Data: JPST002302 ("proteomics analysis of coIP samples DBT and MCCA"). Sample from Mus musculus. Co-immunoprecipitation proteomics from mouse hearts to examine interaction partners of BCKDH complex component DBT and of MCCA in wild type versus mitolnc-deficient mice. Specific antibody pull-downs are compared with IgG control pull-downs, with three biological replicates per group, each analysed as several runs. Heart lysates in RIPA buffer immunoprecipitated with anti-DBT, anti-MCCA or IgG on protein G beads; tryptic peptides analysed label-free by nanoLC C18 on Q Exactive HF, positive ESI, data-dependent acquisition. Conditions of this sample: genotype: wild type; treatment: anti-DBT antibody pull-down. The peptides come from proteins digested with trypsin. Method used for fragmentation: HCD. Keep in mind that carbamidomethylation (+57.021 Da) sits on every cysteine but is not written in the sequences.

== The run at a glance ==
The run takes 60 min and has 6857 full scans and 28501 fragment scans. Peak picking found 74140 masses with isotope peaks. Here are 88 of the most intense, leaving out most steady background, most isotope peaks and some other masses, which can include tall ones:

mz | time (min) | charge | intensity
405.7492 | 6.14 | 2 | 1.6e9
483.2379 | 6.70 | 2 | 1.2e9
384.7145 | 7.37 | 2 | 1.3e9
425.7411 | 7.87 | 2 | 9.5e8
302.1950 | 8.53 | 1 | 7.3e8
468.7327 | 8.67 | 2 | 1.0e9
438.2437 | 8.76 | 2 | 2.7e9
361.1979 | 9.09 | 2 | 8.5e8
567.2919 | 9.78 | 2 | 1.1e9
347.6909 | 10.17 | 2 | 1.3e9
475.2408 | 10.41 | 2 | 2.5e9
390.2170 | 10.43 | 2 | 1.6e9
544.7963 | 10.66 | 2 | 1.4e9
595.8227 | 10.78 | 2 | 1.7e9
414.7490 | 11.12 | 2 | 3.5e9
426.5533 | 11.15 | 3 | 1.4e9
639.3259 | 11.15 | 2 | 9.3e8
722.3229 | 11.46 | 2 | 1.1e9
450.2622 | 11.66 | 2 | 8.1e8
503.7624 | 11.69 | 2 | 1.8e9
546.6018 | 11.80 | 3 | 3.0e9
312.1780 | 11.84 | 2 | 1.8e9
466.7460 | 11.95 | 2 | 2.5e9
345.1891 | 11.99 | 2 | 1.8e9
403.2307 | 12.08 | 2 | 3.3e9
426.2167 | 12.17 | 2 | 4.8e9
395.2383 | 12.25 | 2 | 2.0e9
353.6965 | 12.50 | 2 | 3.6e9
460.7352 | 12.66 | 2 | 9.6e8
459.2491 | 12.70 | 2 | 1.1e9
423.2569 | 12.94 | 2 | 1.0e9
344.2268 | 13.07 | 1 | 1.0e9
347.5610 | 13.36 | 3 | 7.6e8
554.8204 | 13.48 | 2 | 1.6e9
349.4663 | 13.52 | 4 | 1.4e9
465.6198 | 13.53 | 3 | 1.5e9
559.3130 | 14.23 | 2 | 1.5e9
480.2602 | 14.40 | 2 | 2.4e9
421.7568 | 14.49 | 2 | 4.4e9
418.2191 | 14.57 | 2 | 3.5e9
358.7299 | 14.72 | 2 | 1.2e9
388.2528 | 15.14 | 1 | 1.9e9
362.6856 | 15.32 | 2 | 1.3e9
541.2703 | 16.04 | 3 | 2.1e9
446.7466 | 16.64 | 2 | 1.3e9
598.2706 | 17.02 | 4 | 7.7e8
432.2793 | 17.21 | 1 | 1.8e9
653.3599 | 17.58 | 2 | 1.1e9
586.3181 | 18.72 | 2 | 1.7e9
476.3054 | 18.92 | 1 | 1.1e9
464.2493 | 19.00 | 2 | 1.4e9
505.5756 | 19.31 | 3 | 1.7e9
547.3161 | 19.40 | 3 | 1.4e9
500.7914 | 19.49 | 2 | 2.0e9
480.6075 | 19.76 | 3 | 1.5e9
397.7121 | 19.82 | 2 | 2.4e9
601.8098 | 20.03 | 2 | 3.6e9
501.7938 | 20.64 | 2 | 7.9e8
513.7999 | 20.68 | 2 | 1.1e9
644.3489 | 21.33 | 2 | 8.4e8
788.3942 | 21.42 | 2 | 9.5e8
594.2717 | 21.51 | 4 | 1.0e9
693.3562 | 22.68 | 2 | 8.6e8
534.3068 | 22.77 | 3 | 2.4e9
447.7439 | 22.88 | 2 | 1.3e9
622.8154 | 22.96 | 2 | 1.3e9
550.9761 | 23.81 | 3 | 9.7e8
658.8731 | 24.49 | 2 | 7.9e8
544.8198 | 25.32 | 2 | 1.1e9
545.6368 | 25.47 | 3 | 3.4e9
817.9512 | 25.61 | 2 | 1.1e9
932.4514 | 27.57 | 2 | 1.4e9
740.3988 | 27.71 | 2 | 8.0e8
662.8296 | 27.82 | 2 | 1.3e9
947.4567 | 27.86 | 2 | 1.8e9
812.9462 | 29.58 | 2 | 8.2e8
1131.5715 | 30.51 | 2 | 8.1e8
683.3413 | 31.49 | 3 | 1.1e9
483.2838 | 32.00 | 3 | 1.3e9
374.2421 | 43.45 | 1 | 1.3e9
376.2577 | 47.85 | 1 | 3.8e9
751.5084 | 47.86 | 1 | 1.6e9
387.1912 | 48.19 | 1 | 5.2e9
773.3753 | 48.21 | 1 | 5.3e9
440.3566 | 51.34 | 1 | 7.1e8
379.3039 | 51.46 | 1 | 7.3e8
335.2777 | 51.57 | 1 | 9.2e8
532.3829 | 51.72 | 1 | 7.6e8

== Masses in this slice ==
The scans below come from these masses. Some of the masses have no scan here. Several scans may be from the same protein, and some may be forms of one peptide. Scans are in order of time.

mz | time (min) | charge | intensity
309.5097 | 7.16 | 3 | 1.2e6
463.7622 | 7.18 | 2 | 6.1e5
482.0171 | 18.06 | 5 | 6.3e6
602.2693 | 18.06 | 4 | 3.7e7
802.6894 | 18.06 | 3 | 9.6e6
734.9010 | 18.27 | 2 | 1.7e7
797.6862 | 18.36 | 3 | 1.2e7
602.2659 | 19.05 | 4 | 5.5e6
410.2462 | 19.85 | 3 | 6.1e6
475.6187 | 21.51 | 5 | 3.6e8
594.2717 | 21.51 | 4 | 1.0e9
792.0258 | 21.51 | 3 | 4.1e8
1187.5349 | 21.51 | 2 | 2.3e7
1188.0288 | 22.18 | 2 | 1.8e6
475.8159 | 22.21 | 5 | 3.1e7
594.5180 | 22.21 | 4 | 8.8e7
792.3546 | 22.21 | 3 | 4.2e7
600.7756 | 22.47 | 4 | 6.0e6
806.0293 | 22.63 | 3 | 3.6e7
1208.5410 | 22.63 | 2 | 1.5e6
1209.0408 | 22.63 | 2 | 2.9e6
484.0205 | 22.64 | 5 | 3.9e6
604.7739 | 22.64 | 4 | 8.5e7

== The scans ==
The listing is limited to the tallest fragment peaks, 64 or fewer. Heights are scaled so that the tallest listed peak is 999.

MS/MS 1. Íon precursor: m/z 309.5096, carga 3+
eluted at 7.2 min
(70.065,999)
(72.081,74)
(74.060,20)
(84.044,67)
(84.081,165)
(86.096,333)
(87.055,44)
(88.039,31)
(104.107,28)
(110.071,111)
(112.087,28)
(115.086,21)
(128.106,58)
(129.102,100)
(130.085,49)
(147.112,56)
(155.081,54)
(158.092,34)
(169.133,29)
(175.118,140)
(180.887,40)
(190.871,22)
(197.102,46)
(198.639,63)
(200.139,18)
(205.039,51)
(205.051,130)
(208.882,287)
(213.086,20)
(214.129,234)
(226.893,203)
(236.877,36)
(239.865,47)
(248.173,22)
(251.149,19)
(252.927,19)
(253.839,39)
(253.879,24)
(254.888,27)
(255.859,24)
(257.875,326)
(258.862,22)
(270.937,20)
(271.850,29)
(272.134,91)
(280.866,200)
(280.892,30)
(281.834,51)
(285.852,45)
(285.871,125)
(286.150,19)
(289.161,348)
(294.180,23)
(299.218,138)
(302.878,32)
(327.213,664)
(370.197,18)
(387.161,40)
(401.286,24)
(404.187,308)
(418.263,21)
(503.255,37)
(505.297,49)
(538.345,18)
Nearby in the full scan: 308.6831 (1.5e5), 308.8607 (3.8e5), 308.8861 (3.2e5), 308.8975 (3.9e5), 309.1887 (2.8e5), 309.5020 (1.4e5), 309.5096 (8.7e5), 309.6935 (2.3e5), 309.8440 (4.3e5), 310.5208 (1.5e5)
Ranked matches:
  GRIPVN[Deamidated]NR (very high, 98%)
Protein: Dihydrolipoyl dehydrogenase, mitochondrial (Dld, O08749)
Peak identities:
ion	m/z
immonium P	70.065
immonium V	72.081
immonium L/I	86.096
immonium N	87.055
immonium R-NH3	112.087
y1-NH3	158.092
y1	175.118
b2-NH3	197.102
b2	214.129
y2-NH3	272.134
y2	289.161
a3	299.218
b3	327.213
y3-NH3	387.161
y3	404.187
y4	503.255

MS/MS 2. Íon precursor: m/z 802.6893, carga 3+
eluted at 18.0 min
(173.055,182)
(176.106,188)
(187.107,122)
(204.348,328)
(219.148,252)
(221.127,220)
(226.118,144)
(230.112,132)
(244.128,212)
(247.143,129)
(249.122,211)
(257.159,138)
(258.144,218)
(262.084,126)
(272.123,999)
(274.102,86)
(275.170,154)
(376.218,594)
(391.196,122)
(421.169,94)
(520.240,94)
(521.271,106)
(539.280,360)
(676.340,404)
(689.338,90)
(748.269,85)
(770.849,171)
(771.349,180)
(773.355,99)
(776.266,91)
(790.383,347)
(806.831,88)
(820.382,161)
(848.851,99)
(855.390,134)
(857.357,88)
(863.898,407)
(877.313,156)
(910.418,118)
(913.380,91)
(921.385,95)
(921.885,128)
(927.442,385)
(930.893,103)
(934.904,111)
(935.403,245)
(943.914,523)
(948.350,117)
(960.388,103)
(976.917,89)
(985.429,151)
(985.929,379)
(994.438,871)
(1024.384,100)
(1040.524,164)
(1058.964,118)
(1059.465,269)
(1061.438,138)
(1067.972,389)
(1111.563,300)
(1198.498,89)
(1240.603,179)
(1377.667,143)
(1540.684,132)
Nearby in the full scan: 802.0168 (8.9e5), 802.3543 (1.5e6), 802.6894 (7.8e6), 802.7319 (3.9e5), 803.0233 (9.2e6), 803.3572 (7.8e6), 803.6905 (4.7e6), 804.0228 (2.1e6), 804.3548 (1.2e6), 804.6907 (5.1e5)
Ranked matches:
  GDVFTCSVM[Dioxidation]HEALHNHYTQK (high, 90%)
Peak identities:
ion	m/z
b2	173.055
int. SV	187.107
int. VF-CO	219.148
int. FT-CO	221.127
int. TQ	230.112
a3	244.128
int. VF	247.143
int. FT	249.122
y2-H2O	257.159
y2-NH3	258.144
int. TC	262.084
b3	272.123
y2	275.170
y3	376.218
b5	520.240
y4-H2O	521.271
y4	539.280
y5	676.340
y11(2+)	689.338
y12(2+)	770.849
y12(2+) isotope	771.349
y6-NH3	773.355
y6	790.383
y13(2+)	820.382
y14-NH3(2+)	855.390
b15-NH3(2+)	857.357
y14(2+)	863.898
y7-NH3	910.418
y7	927.442
y15-H2O(2+)	934.904
y15-NH3(2+)	935.403
y15(2+)	943.914
y16-H2O(2+)	985.429
y16-NH3(2+)	985.929
y16(2+)	994.438
y8	1040.524
y17-H2O(2+)	1058.964
y17-NH3(2+)	1059.465
y17(2+)	1067.972
y9	1111.563
y10	1240.603
y11	1377.667
y12	1540.684

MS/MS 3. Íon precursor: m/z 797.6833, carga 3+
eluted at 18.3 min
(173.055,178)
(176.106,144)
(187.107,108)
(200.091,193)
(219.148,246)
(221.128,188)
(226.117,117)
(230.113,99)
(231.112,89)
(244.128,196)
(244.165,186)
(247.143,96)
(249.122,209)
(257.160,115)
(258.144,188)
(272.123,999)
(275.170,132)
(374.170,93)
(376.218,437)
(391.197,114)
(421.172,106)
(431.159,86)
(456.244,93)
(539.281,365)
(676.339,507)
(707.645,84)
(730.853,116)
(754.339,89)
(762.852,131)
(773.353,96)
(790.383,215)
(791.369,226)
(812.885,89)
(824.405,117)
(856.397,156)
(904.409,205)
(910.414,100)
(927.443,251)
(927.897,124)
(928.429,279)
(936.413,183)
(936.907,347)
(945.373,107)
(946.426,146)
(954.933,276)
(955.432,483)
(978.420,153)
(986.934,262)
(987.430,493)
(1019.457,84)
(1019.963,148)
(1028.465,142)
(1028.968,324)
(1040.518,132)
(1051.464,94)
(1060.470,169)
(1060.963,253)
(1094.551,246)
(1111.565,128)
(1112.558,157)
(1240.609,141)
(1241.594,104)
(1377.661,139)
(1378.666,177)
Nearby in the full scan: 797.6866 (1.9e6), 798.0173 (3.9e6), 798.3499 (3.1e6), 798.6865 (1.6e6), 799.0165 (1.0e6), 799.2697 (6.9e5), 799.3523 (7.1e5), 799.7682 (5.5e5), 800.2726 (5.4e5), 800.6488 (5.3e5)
Ranked matches: no reliable match

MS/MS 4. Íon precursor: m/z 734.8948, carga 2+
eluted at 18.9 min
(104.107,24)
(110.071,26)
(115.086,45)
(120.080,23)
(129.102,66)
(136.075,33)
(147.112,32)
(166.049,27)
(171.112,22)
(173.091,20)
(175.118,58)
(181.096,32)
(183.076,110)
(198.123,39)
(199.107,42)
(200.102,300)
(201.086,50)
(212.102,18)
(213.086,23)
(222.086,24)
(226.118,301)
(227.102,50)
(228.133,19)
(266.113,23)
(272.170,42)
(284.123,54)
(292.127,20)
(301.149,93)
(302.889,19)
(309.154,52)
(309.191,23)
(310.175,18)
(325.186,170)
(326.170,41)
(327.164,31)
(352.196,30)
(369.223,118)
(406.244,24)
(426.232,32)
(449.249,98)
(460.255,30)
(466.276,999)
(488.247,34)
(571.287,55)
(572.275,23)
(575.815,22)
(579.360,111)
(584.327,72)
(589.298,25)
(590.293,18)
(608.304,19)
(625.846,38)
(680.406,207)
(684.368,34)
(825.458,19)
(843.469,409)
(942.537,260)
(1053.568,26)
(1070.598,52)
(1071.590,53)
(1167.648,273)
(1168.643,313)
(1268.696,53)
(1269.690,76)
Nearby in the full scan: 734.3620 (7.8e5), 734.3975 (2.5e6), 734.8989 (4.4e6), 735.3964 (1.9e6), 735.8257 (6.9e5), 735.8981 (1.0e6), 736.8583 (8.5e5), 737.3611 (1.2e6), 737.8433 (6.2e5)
Ranked matches:
  AQTPQVYTIPPPR selected as M+1 (high, 90%)
Protein: Ig gamma-3 chain C region (P03987)
Peak identities:
ion	m/z
immonium Y	136.075
int. TP-CO	171.112
y1	175.118
int. TP-H2O	181.096
b2-NH3	183.076
int. PQ-CO	198.123
int. TP	199.107
b2	200.102
int. PQ	226.118
int. QV	228.133
y2	272.170
b3-NH3	284.123
b3	301.149
int. QTP-H2O	309.154
int. PQV	325.186
int. QTP	327.164
y3-NH3	352.196
y3	369.223
int. TPQV	426.232
y4-NH3	449.249
y4	466.276
int. PQVY	488.247
y10-NH3(2+)	575.815
y5	579.360
y10(2+)	584.327
int. PQVYT	589.298
b6-NH3	608.304
y11-H2O(2+)	625.846
y6	680.406
y7-H2O	825.458
y7	843.469
y8	942.537
y9-NH3	1053.568
y9	1070.598
y10	1167.648
y10 isotope	1168.643
y11	1268.696
y11 isotope	1269.690

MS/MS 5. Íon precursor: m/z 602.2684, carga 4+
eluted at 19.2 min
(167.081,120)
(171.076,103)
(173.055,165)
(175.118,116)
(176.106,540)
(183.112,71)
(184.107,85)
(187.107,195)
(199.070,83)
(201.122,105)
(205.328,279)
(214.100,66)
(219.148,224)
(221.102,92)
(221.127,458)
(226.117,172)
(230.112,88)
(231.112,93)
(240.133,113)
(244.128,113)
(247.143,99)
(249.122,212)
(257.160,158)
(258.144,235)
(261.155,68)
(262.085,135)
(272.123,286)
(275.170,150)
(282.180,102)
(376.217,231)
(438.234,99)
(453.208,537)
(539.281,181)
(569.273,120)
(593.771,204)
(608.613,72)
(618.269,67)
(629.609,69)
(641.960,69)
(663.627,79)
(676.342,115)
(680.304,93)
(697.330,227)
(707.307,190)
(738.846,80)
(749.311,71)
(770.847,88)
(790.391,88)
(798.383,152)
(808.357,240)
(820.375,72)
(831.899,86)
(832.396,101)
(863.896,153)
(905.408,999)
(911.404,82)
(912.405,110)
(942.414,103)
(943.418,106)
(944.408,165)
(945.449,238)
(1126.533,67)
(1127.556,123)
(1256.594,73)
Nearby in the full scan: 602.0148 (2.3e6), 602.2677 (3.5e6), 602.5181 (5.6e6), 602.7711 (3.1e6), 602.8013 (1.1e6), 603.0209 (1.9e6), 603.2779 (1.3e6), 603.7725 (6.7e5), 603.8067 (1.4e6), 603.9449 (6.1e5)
Same neutral mass as scan 2, at another charge. A modification may sit on another residue here, which would move the fragments between the two sites. The peaks in common include scan 2's b3, y2, y3, y4, y5, y12(2+), y13(2+) and y14(2+).
Ranked matches:
  GDVFTCSVM[Oxidation]HEALH[Oxidation]NHYTQK (moderate, 70%)
  other (very low, 30%)
Peak identities:
ion	m/z
b2	173.055
y5(3+)	226.117
a3	244.128
y2-H2O	257.160
y2-NH3	258.144
b3	272.123
y2	275.170
y3	376.217
y4	539.281
y15(3+)	629.609
y5	676.342
y11(2+)	697.330
y12-CH4SO(2+)	738.846
y12(2+)	770.847
y13(2+)	820.375
y14-CH4SO(2+)	831.899
y14-CH4SO(2+) isotope	832.396
y14(2+)	863.896
y9	1127.556
y10	1256.594

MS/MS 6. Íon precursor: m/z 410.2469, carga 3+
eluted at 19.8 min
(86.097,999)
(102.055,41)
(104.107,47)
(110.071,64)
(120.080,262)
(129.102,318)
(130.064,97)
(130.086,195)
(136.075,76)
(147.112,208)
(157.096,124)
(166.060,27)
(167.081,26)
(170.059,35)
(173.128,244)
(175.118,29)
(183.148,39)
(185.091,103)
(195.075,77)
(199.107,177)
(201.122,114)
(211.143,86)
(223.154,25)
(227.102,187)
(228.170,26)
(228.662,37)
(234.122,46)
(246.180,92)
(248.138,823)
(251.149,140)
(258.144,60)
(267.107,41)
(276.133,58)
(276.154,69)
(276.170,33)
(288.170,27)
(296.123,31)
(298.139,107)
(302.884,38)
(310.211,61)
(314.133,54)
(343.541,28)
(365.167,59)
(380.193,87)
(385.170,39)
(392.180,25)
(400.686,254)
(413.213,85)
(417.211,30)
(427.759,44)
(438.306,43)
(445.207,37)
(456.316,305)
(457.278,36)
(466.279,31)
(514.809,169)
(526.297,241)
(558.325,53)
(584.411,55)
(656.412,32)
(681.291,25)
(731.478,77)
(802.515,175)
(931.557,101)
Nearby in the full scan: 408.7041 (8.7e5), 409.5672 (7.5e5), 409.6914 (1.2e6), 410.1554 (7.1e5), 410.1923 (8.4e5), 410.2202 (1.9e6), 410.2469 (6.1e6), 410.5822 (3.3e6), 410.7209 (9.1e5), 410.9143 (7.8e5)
Ranked matches:
  ISPEAFKPLVK (very high, 99%)
Protein: Decorin (Dcn, P28654)
Peak identities:
ion	m/z
immonium L/I	86.097
immonium E	102.055
immonium F	120.080
y1-H2O	129.102
y1-NH3	130.086
y1	147.112
int. SP-CO	157.096
int. SP-H2O	167.081
a2	173.128
int. PL-CO	183.148
int. SP	185.091
int. PE-CO	199.107
b2	201.122
int. PL	211.143
int. PE	227.102
y2-H2O	228.170
y4(2+)	228.662
y2	246.180
int. FK	276.170
int. SPE-H2O	296.123
int. PEA	298.139
int. PLV	310.211
int. SPE	314.133
y9(3+)	343.541
int. SPEA	385.170
y4-H2O	438.306
int. PEAF	445.207
y4	456.316
y8-H2O(2+)	457.278
y8(2+)	466.279
y9(2+)	514.809
y10(2+)	558.325
y5	584.411
y6	731.478
y7	802.515
y8	931.557

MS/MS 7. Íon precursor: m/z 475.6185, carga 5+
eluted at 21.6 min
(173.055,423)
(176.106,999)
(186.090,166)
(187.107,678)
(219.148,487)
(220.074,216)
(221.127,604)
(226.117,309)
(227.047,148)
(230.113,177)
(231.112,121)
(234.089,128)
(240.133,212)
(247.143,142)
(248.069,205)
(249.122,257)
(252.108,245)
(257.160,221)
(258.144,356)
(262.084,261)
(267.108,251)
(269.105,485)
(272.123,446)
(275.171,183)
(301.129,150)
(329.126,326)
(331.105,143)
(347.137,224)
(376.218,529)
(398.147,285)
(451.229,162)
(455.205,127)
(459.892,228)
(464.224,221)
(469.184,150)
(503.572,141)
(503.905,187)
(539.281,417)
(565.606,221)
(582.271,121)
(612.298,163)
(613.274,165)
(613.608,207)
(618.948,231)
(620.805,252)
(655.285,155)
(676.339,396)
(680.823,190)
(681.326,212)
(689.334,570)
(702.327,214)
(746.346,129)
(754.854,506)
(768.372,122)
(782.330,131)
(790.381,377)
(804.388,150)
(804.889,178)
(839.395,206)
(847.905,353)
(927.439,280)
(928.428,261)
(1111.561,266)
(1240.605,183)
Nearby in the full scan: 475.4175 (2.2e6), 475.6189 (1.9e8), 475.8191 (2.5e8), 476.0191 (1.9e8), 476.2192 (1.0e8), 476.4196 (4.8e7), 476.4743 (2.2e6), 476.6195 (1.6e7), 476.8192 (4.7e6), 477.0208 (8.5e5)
Against scan 2, the neutral mass is about 31.99 Da lighter. Recurring here: that scan's y3, y4, y5, y6, y7, y9, y10 and y11(2+). Moved by the same mass, divided by the ion's charge: that scan's y12(2+) to 754.854, y13(2+) to 804.388, y14(2+) to 847.905.
Ranked matches:
  GDVFTCSVMHEALHNHYTQK (very high, 99%)
Peak identities:
ion	m/z
b2	173.055
int. SV	187.107
int. VF-CO	219.148
int. CS-CO	220.074
int. FT-CO	221.127
y5(3+)	226.117
int. TQ	230.113
int. FT-H2O	231.112
int. TC-CO	234.089
int. VF	247.143
int. CS	248.069
int. FT	249.122
int. HN	252.108
y2-H2O	257.160
y2-NH3	258.144
int. TC	262.084
int. HE	267.108
int. MH	269.105
b3	272.123
y2	275.171
int. HY	301.129
int. CSV-H2O	329.126
int. CSV	347.137
y3	376.218
int. MHE	398.147
int. HEAL	451.229
int. SVMH	455.205
y11(3+)	459.892
y7(2+)	464.224
int. MHEA	469.184
y12(3+)	503.572
y12(3+) isotope	503.905
y4	539.281
y14(3+)	565.606
y10-NH3(2+)	612.298
y15(3+)	618.948
y10(2+)	620.805
y5	676.339
y11-NH3(2+)	680.823
y11-NH3(2+) isotope	681.326
y11(2+)	689.334
y12-NH3(2+)	746.346
y12(2+)	754.854
y6	790.381
y13(2+)	804.388
y13(2+) isotope	804.889
y14-NH3(2+)	839.395
y14(2+)	847.905
y7	927.439
y9	1111.561
y10	1240.605

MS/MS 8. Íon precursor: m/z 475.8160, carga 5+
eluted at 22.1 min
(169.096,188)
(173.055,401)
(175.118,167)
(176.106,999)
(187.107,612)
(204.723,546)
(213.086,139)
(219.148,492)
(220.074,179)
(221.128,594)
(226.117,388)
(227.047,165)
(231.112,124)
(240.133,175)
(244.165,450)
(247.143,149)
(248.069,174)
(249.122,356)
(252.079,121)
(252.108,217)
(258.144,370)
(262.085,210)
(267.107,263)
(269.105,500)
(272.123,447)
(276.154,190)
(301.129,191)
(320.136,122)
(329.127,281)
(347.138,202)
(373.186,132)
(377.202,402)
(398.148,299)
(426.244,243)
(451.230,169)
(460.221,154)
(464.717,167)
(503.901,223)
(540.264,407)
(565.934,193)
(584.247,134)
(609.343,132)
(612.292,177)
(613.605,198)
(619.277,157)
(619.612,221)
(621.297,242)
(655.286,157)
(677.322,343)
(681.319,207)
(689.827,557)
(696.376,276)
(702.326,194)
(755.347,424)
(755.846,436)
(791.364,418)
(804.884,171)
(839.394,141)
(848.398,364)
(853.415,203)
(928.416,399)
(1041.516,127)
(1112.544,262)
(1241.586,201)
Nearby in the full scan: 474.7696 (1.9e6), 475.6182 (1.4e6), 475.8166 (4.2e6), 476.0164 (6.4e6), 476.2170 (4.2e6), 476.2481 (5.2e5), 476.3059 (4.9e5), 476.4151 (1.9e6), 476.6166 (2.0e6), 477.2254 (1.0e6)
Relative to scan 7, this peptide measures about 0.99 Da heavier. The peaks in common include scan 7's b2 and b3. Moved by the same mass: that scan's y2 to 276.154, y3 to 377.202, y4 to 540.264, y5 to 677.322, y6 to 791.364.
Ranked matches:
  GDVFTCSVMHEALHNHYTQ[Deamidated]K (very high, 99%)
Peak identities:
ion	m/z
b2	173.055
y2-H2O	258.144
b3	272.123
y2	276.154
int. CSV-H2O	329.127
int. CSV	347.138
y3	377.202
int. MHE	398.148
int. HEAL	451.230
y11(3+)	460.221
y7(2+)	464.717
y12(3+)	503.901
y4	540.264
y14(3+)	565.934
y10-H2O(2+)	612.292
y15(3+)	619.277
y15(3+) isotope	619.612
y10(2+)	621.297
y5	677.322
y11-NH3(2+)	681.319
y11(2+)	689.827
y12(2+)	755.347
y12(2+) isotope	755.846
y6	791.364
y13(2+)	804.884
y14-H2O(2+)	839.394
y14(2+)	848.398
y7	928.416
y8	1041.516
y9	1112.544
y10	1241.586

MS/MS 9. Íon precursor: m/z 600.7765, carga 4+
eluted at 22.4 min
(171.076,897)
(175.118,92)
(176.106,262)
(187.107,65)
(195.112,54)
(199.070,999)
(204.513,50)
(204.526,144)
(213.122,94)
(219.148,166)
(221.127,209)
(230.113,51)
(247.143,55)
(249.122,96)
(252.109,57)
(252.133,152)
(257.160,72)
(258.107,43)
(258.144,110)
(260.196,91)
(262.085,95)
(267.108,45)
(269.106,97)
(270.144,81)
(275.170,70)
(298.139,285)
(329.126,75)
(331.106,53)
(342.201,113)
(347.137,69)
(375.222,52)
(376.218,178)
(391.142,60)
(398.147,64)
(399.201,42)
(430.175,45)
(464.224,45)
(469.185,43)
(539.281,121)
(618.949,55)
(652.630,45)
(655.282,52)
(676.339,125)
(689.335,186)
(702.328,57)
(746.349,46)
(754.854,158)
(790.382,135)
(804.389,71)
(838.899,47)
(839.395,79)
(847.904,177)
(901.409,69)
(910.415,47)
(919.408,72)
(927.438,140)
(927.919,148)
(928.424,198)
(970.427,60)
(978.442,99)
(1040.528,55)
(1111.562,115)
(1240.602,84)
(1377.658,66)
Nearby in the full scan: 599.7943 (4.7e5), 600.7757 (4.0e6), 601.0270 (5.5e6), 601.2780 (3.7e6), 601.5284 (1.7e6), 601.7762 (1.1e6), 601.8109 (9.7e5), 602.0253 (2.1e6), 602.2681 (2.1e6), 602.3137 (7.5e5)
Against scan 7, this peptide measures about 26.02 Da heavier. The peaks in common include that scan's y7(2+), y9, y10, y11(2+), y12(2+), y13(2+), y14(2+) and y15(3+). Moved by the same mass: that scan's b2 to 199.070, b3 to 298.139.
Ranked matches:
  [Delta:H(2)C(2)]-GDVFTCSVMHEALHNHYTQK (moderate, 80%)
  other (very low, 20%)
Peak identities:
ion	m/z
a2	171.076
int. SV	187.107
b2	199.070
int. VF-CO	219.148
int. FT-CO	221.127
int. TQ	230.113
int. VF	247.143
int. FT	249.122
int. HN	252.109
y2-H2O	257.160
y2-NH3	258.144
int. TC	262.085
int. HE	267.108
int. MH	269.106
y4(2+)	270.144
y2	275.170
b3	298.139
int. CSV-H2O	329.126
int. CSV	347.137
y3	376.218
int. MHE	398.147
y7(2+)	464.224
int. MHEA	469.185
y4	539.281
y15(3+)	618.949
y16(3+)	652.630
y5	676.339
y11(2+)	689.335
y12(2+)	754.854
y6	790.382
y13(2+)	804.389
y14-H2O(2+)	838.899
y14-NH3(2+)	839.395
y14(2+)	847.904
y7-NH3	910.415
y15-NH3(2+)	919.408
y7	927.438
y15(2+)	927.919
y15(2+) isotope	928.424
y16(2+)	978.442
y8	1040.528
y9	1111.562
y10	1240.602
y11	1377.658

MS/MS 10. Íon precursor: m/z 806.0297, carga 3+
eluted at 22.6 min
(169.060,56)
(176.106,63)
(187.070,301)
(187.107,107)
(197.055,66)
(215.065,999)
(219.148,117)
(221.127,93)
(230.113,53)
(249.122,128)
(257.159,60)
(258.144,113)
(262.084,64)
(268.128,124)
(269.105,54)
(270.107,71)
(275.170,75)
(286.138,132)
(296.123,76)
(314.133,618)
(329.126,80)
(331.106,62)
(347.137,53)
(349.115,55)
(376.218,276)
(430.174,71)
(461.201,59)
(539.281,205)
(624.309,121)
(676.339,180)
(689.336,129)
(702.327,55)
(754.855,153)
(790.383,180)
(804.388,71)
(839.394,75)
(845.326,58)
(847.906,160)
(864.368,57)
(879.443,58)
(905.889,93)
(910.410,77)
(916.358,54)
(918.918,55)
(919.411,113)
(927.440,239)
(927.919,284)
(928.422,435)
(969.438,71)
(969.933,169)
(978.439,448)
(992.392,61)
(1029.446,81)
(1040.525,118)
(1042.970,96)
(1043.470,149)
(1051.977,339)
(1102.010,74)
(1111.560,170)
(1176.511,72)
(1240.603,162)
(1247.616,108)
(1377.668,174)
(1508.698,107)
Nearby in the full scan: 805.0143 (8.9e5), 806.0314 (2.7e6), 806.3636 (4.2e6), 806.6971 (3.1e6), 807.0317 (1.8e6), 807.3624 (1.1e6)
Relative to scan 7, this peptide measures about 42.01 Da heavier. The peaks in common include scan 7's y6, y7, y9, y10, y11(2+), y12(2+), y13(2+) and y14(2+). Shifted by that mass: scan 7's b2 to 215.065, b3 to 314.133.
Ranked matches:
  [Acetyl]-GDVFTCSVMHEALHNHYTQK (high, 85%)
  other (very low, 15%)
Peak identities:
ion	m/z
a2	187.070
int. SV	187.107
b2-H2O	197.055
b2	215.065
int. FT-CO	221.127
int. TQ	230.113
int. FT	249.122
y2-H2O	257.159
y2-NH3	258.144
int. TC	262.084
int. MH	269.105
y2	275.170
a3	286.138
b3-H2O	296.123
b3	314.133
int. CSV-H2O	329.126
int. TCS-H2O	331.106
int. CSV	347.137
int. TCS	349.115
y3	376.218
b4	461.201
y4	539.281
y5	676.339
y11(2+)	689.336
y12(2+)	754.855
y6	790.383
y13(2+)	804.388
y14-NH3(2+)	839.394
y14(2+)	847.906
y7-NH3	910.410
y15-H2O(2+)	918.918
y15-NH3(2+)	919.411
y7	927.440
y15(2+)	927.919
y15(2+) isotope	928.422
y16-H2O(2+)	969.438
y16-NH3(2+)	969.933
y16(2+)	978.439
y8	1040.525
y17-H2O(2+)	1042.970
y17-NH3(2+)	1043.470
y17(2+)	1051.977
y9	1111.560
y10	1240.603
y11	1377.668
y12	1508.698

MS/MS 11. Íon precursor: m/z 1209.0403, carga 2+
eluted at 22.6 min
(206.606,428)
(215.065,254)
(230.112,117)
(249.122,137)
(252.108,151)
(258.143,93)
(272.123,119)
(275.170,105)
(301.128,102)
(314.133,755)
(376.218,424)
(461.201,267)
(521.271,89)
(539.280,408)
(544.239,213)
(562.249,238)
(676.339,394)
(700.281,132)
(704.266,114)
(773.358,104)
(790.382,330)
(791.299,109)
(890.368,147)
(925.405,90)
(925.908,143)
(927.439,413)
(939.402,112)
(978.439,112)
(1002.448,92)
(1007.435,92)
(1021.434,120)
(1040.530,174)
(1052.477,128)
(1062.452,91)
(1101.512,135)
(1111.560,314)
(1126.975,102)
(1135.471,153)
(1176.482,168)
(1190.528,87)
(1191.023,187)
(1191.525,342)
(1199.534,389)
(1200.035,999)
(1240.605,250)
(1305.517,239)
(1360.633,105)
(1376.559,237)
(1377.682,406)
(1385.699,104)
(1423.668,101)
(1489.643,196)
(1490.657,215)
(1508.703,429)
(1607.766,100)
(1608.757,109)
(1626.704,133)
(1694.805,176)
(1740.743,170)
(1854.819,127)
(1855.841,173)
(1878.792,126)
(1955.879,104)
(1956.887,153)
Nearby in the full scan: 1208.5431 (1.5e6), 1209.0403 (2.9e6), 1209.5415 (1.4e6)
Ranked matches:
  [Carbamyl]-GDVFTCSVMHEALHNHYTQK (very low, 25%)
  other (moderate, 75%)
Peak identities:
ion	m/z
int. TQ	230.112
int. FT	249.122
int. HN	252.108
y2-NH3	258.143
y2	275.170
int. HY	301.128
y3	376.218
y4-H2O	521.271
y4	539.280
y5	676.339
y6-NH3	773.358
y6	790.382
y7	927.439
y16(2+)	978.439
b17(2+)	1021.434
y8	1040.530
y18(2+)	1101.512
y9	1111.560
b19-H2O(2+)	1126.975
parent-H2O(2+)	1200.035
y10	1240.605
y11-NH3	1360.633
y12	1508.703
y13	1607.766
y13 isotope	1608.757
y14	1694.805
y15	1854.819
b16	1878.792
y16	1955.879
y16 isotope	1956.887

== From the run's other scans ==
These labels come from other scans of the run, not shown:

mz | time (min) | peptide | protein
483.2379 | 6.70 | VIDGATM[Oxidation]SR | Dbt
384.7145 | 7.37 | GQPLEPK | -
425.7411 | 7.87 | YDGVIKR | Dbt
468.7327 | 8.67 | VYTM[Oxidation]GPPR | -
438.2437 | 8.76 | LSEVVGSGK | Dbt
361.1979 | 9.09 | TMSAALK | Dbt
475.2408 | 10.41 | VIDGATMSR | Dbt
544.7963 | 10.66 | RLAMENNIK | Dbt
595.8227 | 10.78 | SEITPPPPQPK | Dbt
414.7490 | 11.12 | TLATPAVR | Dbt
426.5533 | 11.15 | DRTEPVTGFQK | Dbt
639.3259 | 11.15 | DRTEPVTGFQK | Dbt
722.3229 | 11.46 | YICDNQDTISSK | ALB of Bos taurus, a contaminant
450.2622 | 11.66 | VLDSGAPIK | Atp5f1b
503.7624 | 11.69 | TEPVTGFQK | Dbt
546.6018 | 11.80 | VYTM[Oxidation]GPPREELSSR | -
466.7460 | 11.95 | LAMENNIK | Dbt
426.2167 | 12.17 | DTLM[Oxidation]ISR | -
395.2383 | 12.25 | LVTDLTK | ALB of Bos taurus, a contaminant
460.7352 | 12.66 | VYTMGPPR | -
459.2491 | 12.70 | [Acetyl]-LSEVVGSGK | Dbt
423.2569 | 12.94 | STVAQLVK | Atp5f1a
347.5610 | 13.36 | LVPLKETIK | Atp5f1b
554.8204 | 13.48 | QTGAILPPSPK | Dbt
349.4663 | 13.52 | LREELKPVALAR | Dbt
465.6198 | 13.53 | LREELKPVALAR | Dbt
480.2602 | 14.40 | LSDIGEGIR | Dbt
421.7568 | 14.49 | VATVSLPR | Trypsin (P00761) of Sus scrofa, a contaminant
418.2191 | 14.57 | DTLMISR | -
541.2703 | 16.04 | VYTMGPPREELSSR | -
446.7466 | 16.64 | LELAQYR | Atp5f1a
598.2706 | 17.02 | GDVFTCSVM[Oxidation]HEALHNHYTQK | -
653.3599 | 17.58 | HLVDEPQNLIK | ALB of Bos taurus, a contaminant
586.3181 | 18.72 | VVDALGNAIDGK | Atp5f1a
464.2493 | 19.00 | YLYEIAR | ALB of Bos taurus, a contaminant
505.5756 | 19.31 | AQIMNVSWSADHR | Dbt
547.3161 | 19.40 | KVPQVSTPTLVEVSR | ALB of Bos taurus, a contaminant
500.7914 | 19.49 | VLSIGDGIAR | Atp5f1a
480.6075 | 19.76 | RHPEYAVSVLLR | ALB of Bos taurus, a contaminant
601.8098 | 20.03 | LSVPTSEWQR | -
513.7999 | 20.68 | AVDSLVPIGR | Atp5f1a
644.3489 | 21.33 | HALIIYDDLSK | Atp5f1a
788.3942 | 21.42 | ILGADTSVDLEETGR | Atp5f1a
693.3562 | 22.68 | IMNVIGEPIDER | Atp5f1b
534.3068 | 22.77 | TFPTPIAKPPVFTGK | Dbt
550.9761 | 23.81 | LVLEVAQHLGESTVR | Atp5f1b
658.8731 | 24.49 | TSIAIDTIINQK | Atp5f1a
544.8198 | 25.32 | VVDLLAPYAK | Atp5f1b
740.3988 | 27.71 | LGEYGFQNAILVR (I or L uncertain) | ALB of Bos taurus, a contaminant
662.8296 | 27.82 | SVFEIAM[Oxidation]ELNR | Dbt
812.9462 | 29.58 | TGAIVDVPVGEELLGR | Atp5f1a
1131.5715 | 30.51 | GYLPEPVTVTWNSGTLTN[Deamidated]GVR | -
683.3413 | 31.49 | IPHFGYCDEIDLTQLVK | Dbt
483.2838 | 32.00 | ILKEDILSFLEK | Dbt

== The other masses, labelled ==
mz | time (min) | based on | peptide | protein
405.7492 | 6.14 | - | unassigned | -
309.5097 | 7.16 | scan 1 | GRIPVN[Deamidated]NR | Dld
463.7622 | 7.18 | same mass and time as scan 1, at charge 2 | GRIPVN[Deamidated]NR | Dld
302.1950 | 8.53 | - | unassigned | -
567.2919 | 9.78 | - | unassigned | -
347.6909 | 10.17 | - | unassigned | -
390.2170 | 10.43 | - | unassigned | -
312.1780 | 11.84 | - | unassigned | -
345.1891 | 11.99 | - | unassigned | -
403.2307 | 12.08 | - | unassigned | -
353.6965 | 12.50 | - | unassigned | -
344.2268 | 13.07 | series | probably a PEG-type polymer or detergent, one of a series with steps of C2H4O | -
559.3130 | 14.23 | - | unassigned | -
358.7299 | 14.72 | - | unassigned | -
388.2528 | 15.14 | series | probably a PEG-type polymer or detergent, one of a series with steps of C2H4O | -
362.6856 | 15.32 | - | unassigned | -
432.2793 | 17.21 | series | probably a PEG-type polymer or detergent, one of a series with steps of C2H4O | -
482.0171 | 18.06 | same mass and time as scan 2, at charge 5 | GDVFTCSVM[Dioxidation]HEALHNHYTQK | -
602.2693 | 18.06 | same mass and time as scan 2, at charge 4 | GDVFTCSVM[Dioxidation]HEALHNHYTQK | -
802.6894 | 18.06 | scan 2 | GDVFTCSVM[Dioxidation]HEALHNHYTQK | -
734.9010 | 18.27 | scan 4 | AQTPQVYTIPPPR selected as M+1 | Ig gamma-3 chain C region (P03987)
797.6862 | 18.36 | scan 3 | unassigned | -
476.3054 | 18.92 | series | probably a PEG-type polymer or detergent, one of a series with steps of C2H4O | -
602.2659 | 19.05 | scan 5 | GDVFTCSVM[Oxidation]HEALH[Oxidation]NHYTQK (uncertain) | -
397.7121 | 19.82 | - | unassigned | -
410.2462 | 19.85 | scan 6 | ISPEAFKPLVK | Dcn
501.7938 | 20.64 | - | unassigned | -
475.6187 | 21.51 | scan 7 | GDVFTCSVMHEALHNHYTQK | -
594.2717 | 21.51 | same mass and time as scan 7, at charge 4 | GDVFTCSVMHEALHNHYTQK | -
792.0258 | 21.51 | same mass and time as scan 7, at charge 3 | GDVFTCSVMHEALHNHYTQK | -
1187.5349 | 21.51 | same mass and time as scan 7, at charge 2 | GDVFTCSVMHEALHNHYTQK | -
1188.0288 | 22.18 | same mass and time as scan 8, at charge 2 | GDVFTCSVMHEALHNHYTQ[Deamidated]K | -
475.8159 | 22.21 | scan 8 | GDVFTCSVMHEALHNHYTQ[Deamidated]K | -
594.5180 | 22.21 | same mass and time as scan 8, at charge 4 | GDVFTCSVMHEALHNHYTQ[Deamidated]K | -
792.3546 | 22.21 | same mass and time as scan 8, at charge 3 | GDVFTCSVMHEALHNHYTQ[Deamidated]K | -
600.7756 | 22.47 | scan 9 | [Delta:H(2)C(2)]-GDVFTCSVMHEALHNHYTQK (uncertain) | -
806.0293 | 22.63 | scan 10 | [Acetyl]-GDVFTCSVMHEALHNHYTQK | -
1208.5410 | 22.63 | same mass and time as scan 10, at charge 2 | [Acetyl]-GDVFTCSVMHEALHNHYTQK | -
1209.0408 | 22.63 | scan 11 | [Carbamyl]-GDVFTCSVMHEALHNHYTQK (only a guess) | -
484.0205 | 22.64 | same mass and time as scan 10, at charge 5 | [Acetyl]-GDVFTCSVMHEALHNHYTQK | -
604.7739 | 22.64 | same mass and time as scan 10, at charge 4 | [Acetyl]-GDVFTCSVMHEALHNHYTQK | -
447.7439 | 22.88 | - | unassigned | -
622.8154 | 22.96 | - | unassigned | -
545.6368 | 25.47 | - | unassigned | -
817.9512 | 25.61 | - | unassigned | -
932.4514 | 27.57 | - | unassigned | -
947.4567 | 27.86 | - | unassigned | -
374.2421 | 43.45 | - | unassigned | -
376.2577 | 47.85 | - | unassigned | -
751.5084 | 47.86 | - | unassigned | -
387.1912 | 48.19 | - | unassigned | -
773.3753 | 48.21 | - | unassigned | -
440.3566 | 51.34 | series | probably a PEG-type polymer or detergent, one of a series with steps of C2H4O | -
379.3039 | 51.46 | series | probably a PEG-type polymer or detergent, one of a series with steps of C2H4O | -
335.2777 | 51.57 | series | probably a PEG-type polymer or detergent, one of a series with steps of C2H4O | -
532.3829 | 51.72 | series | probably a PEG-type polymer or detergent, one of a series with steps of C2H4O | -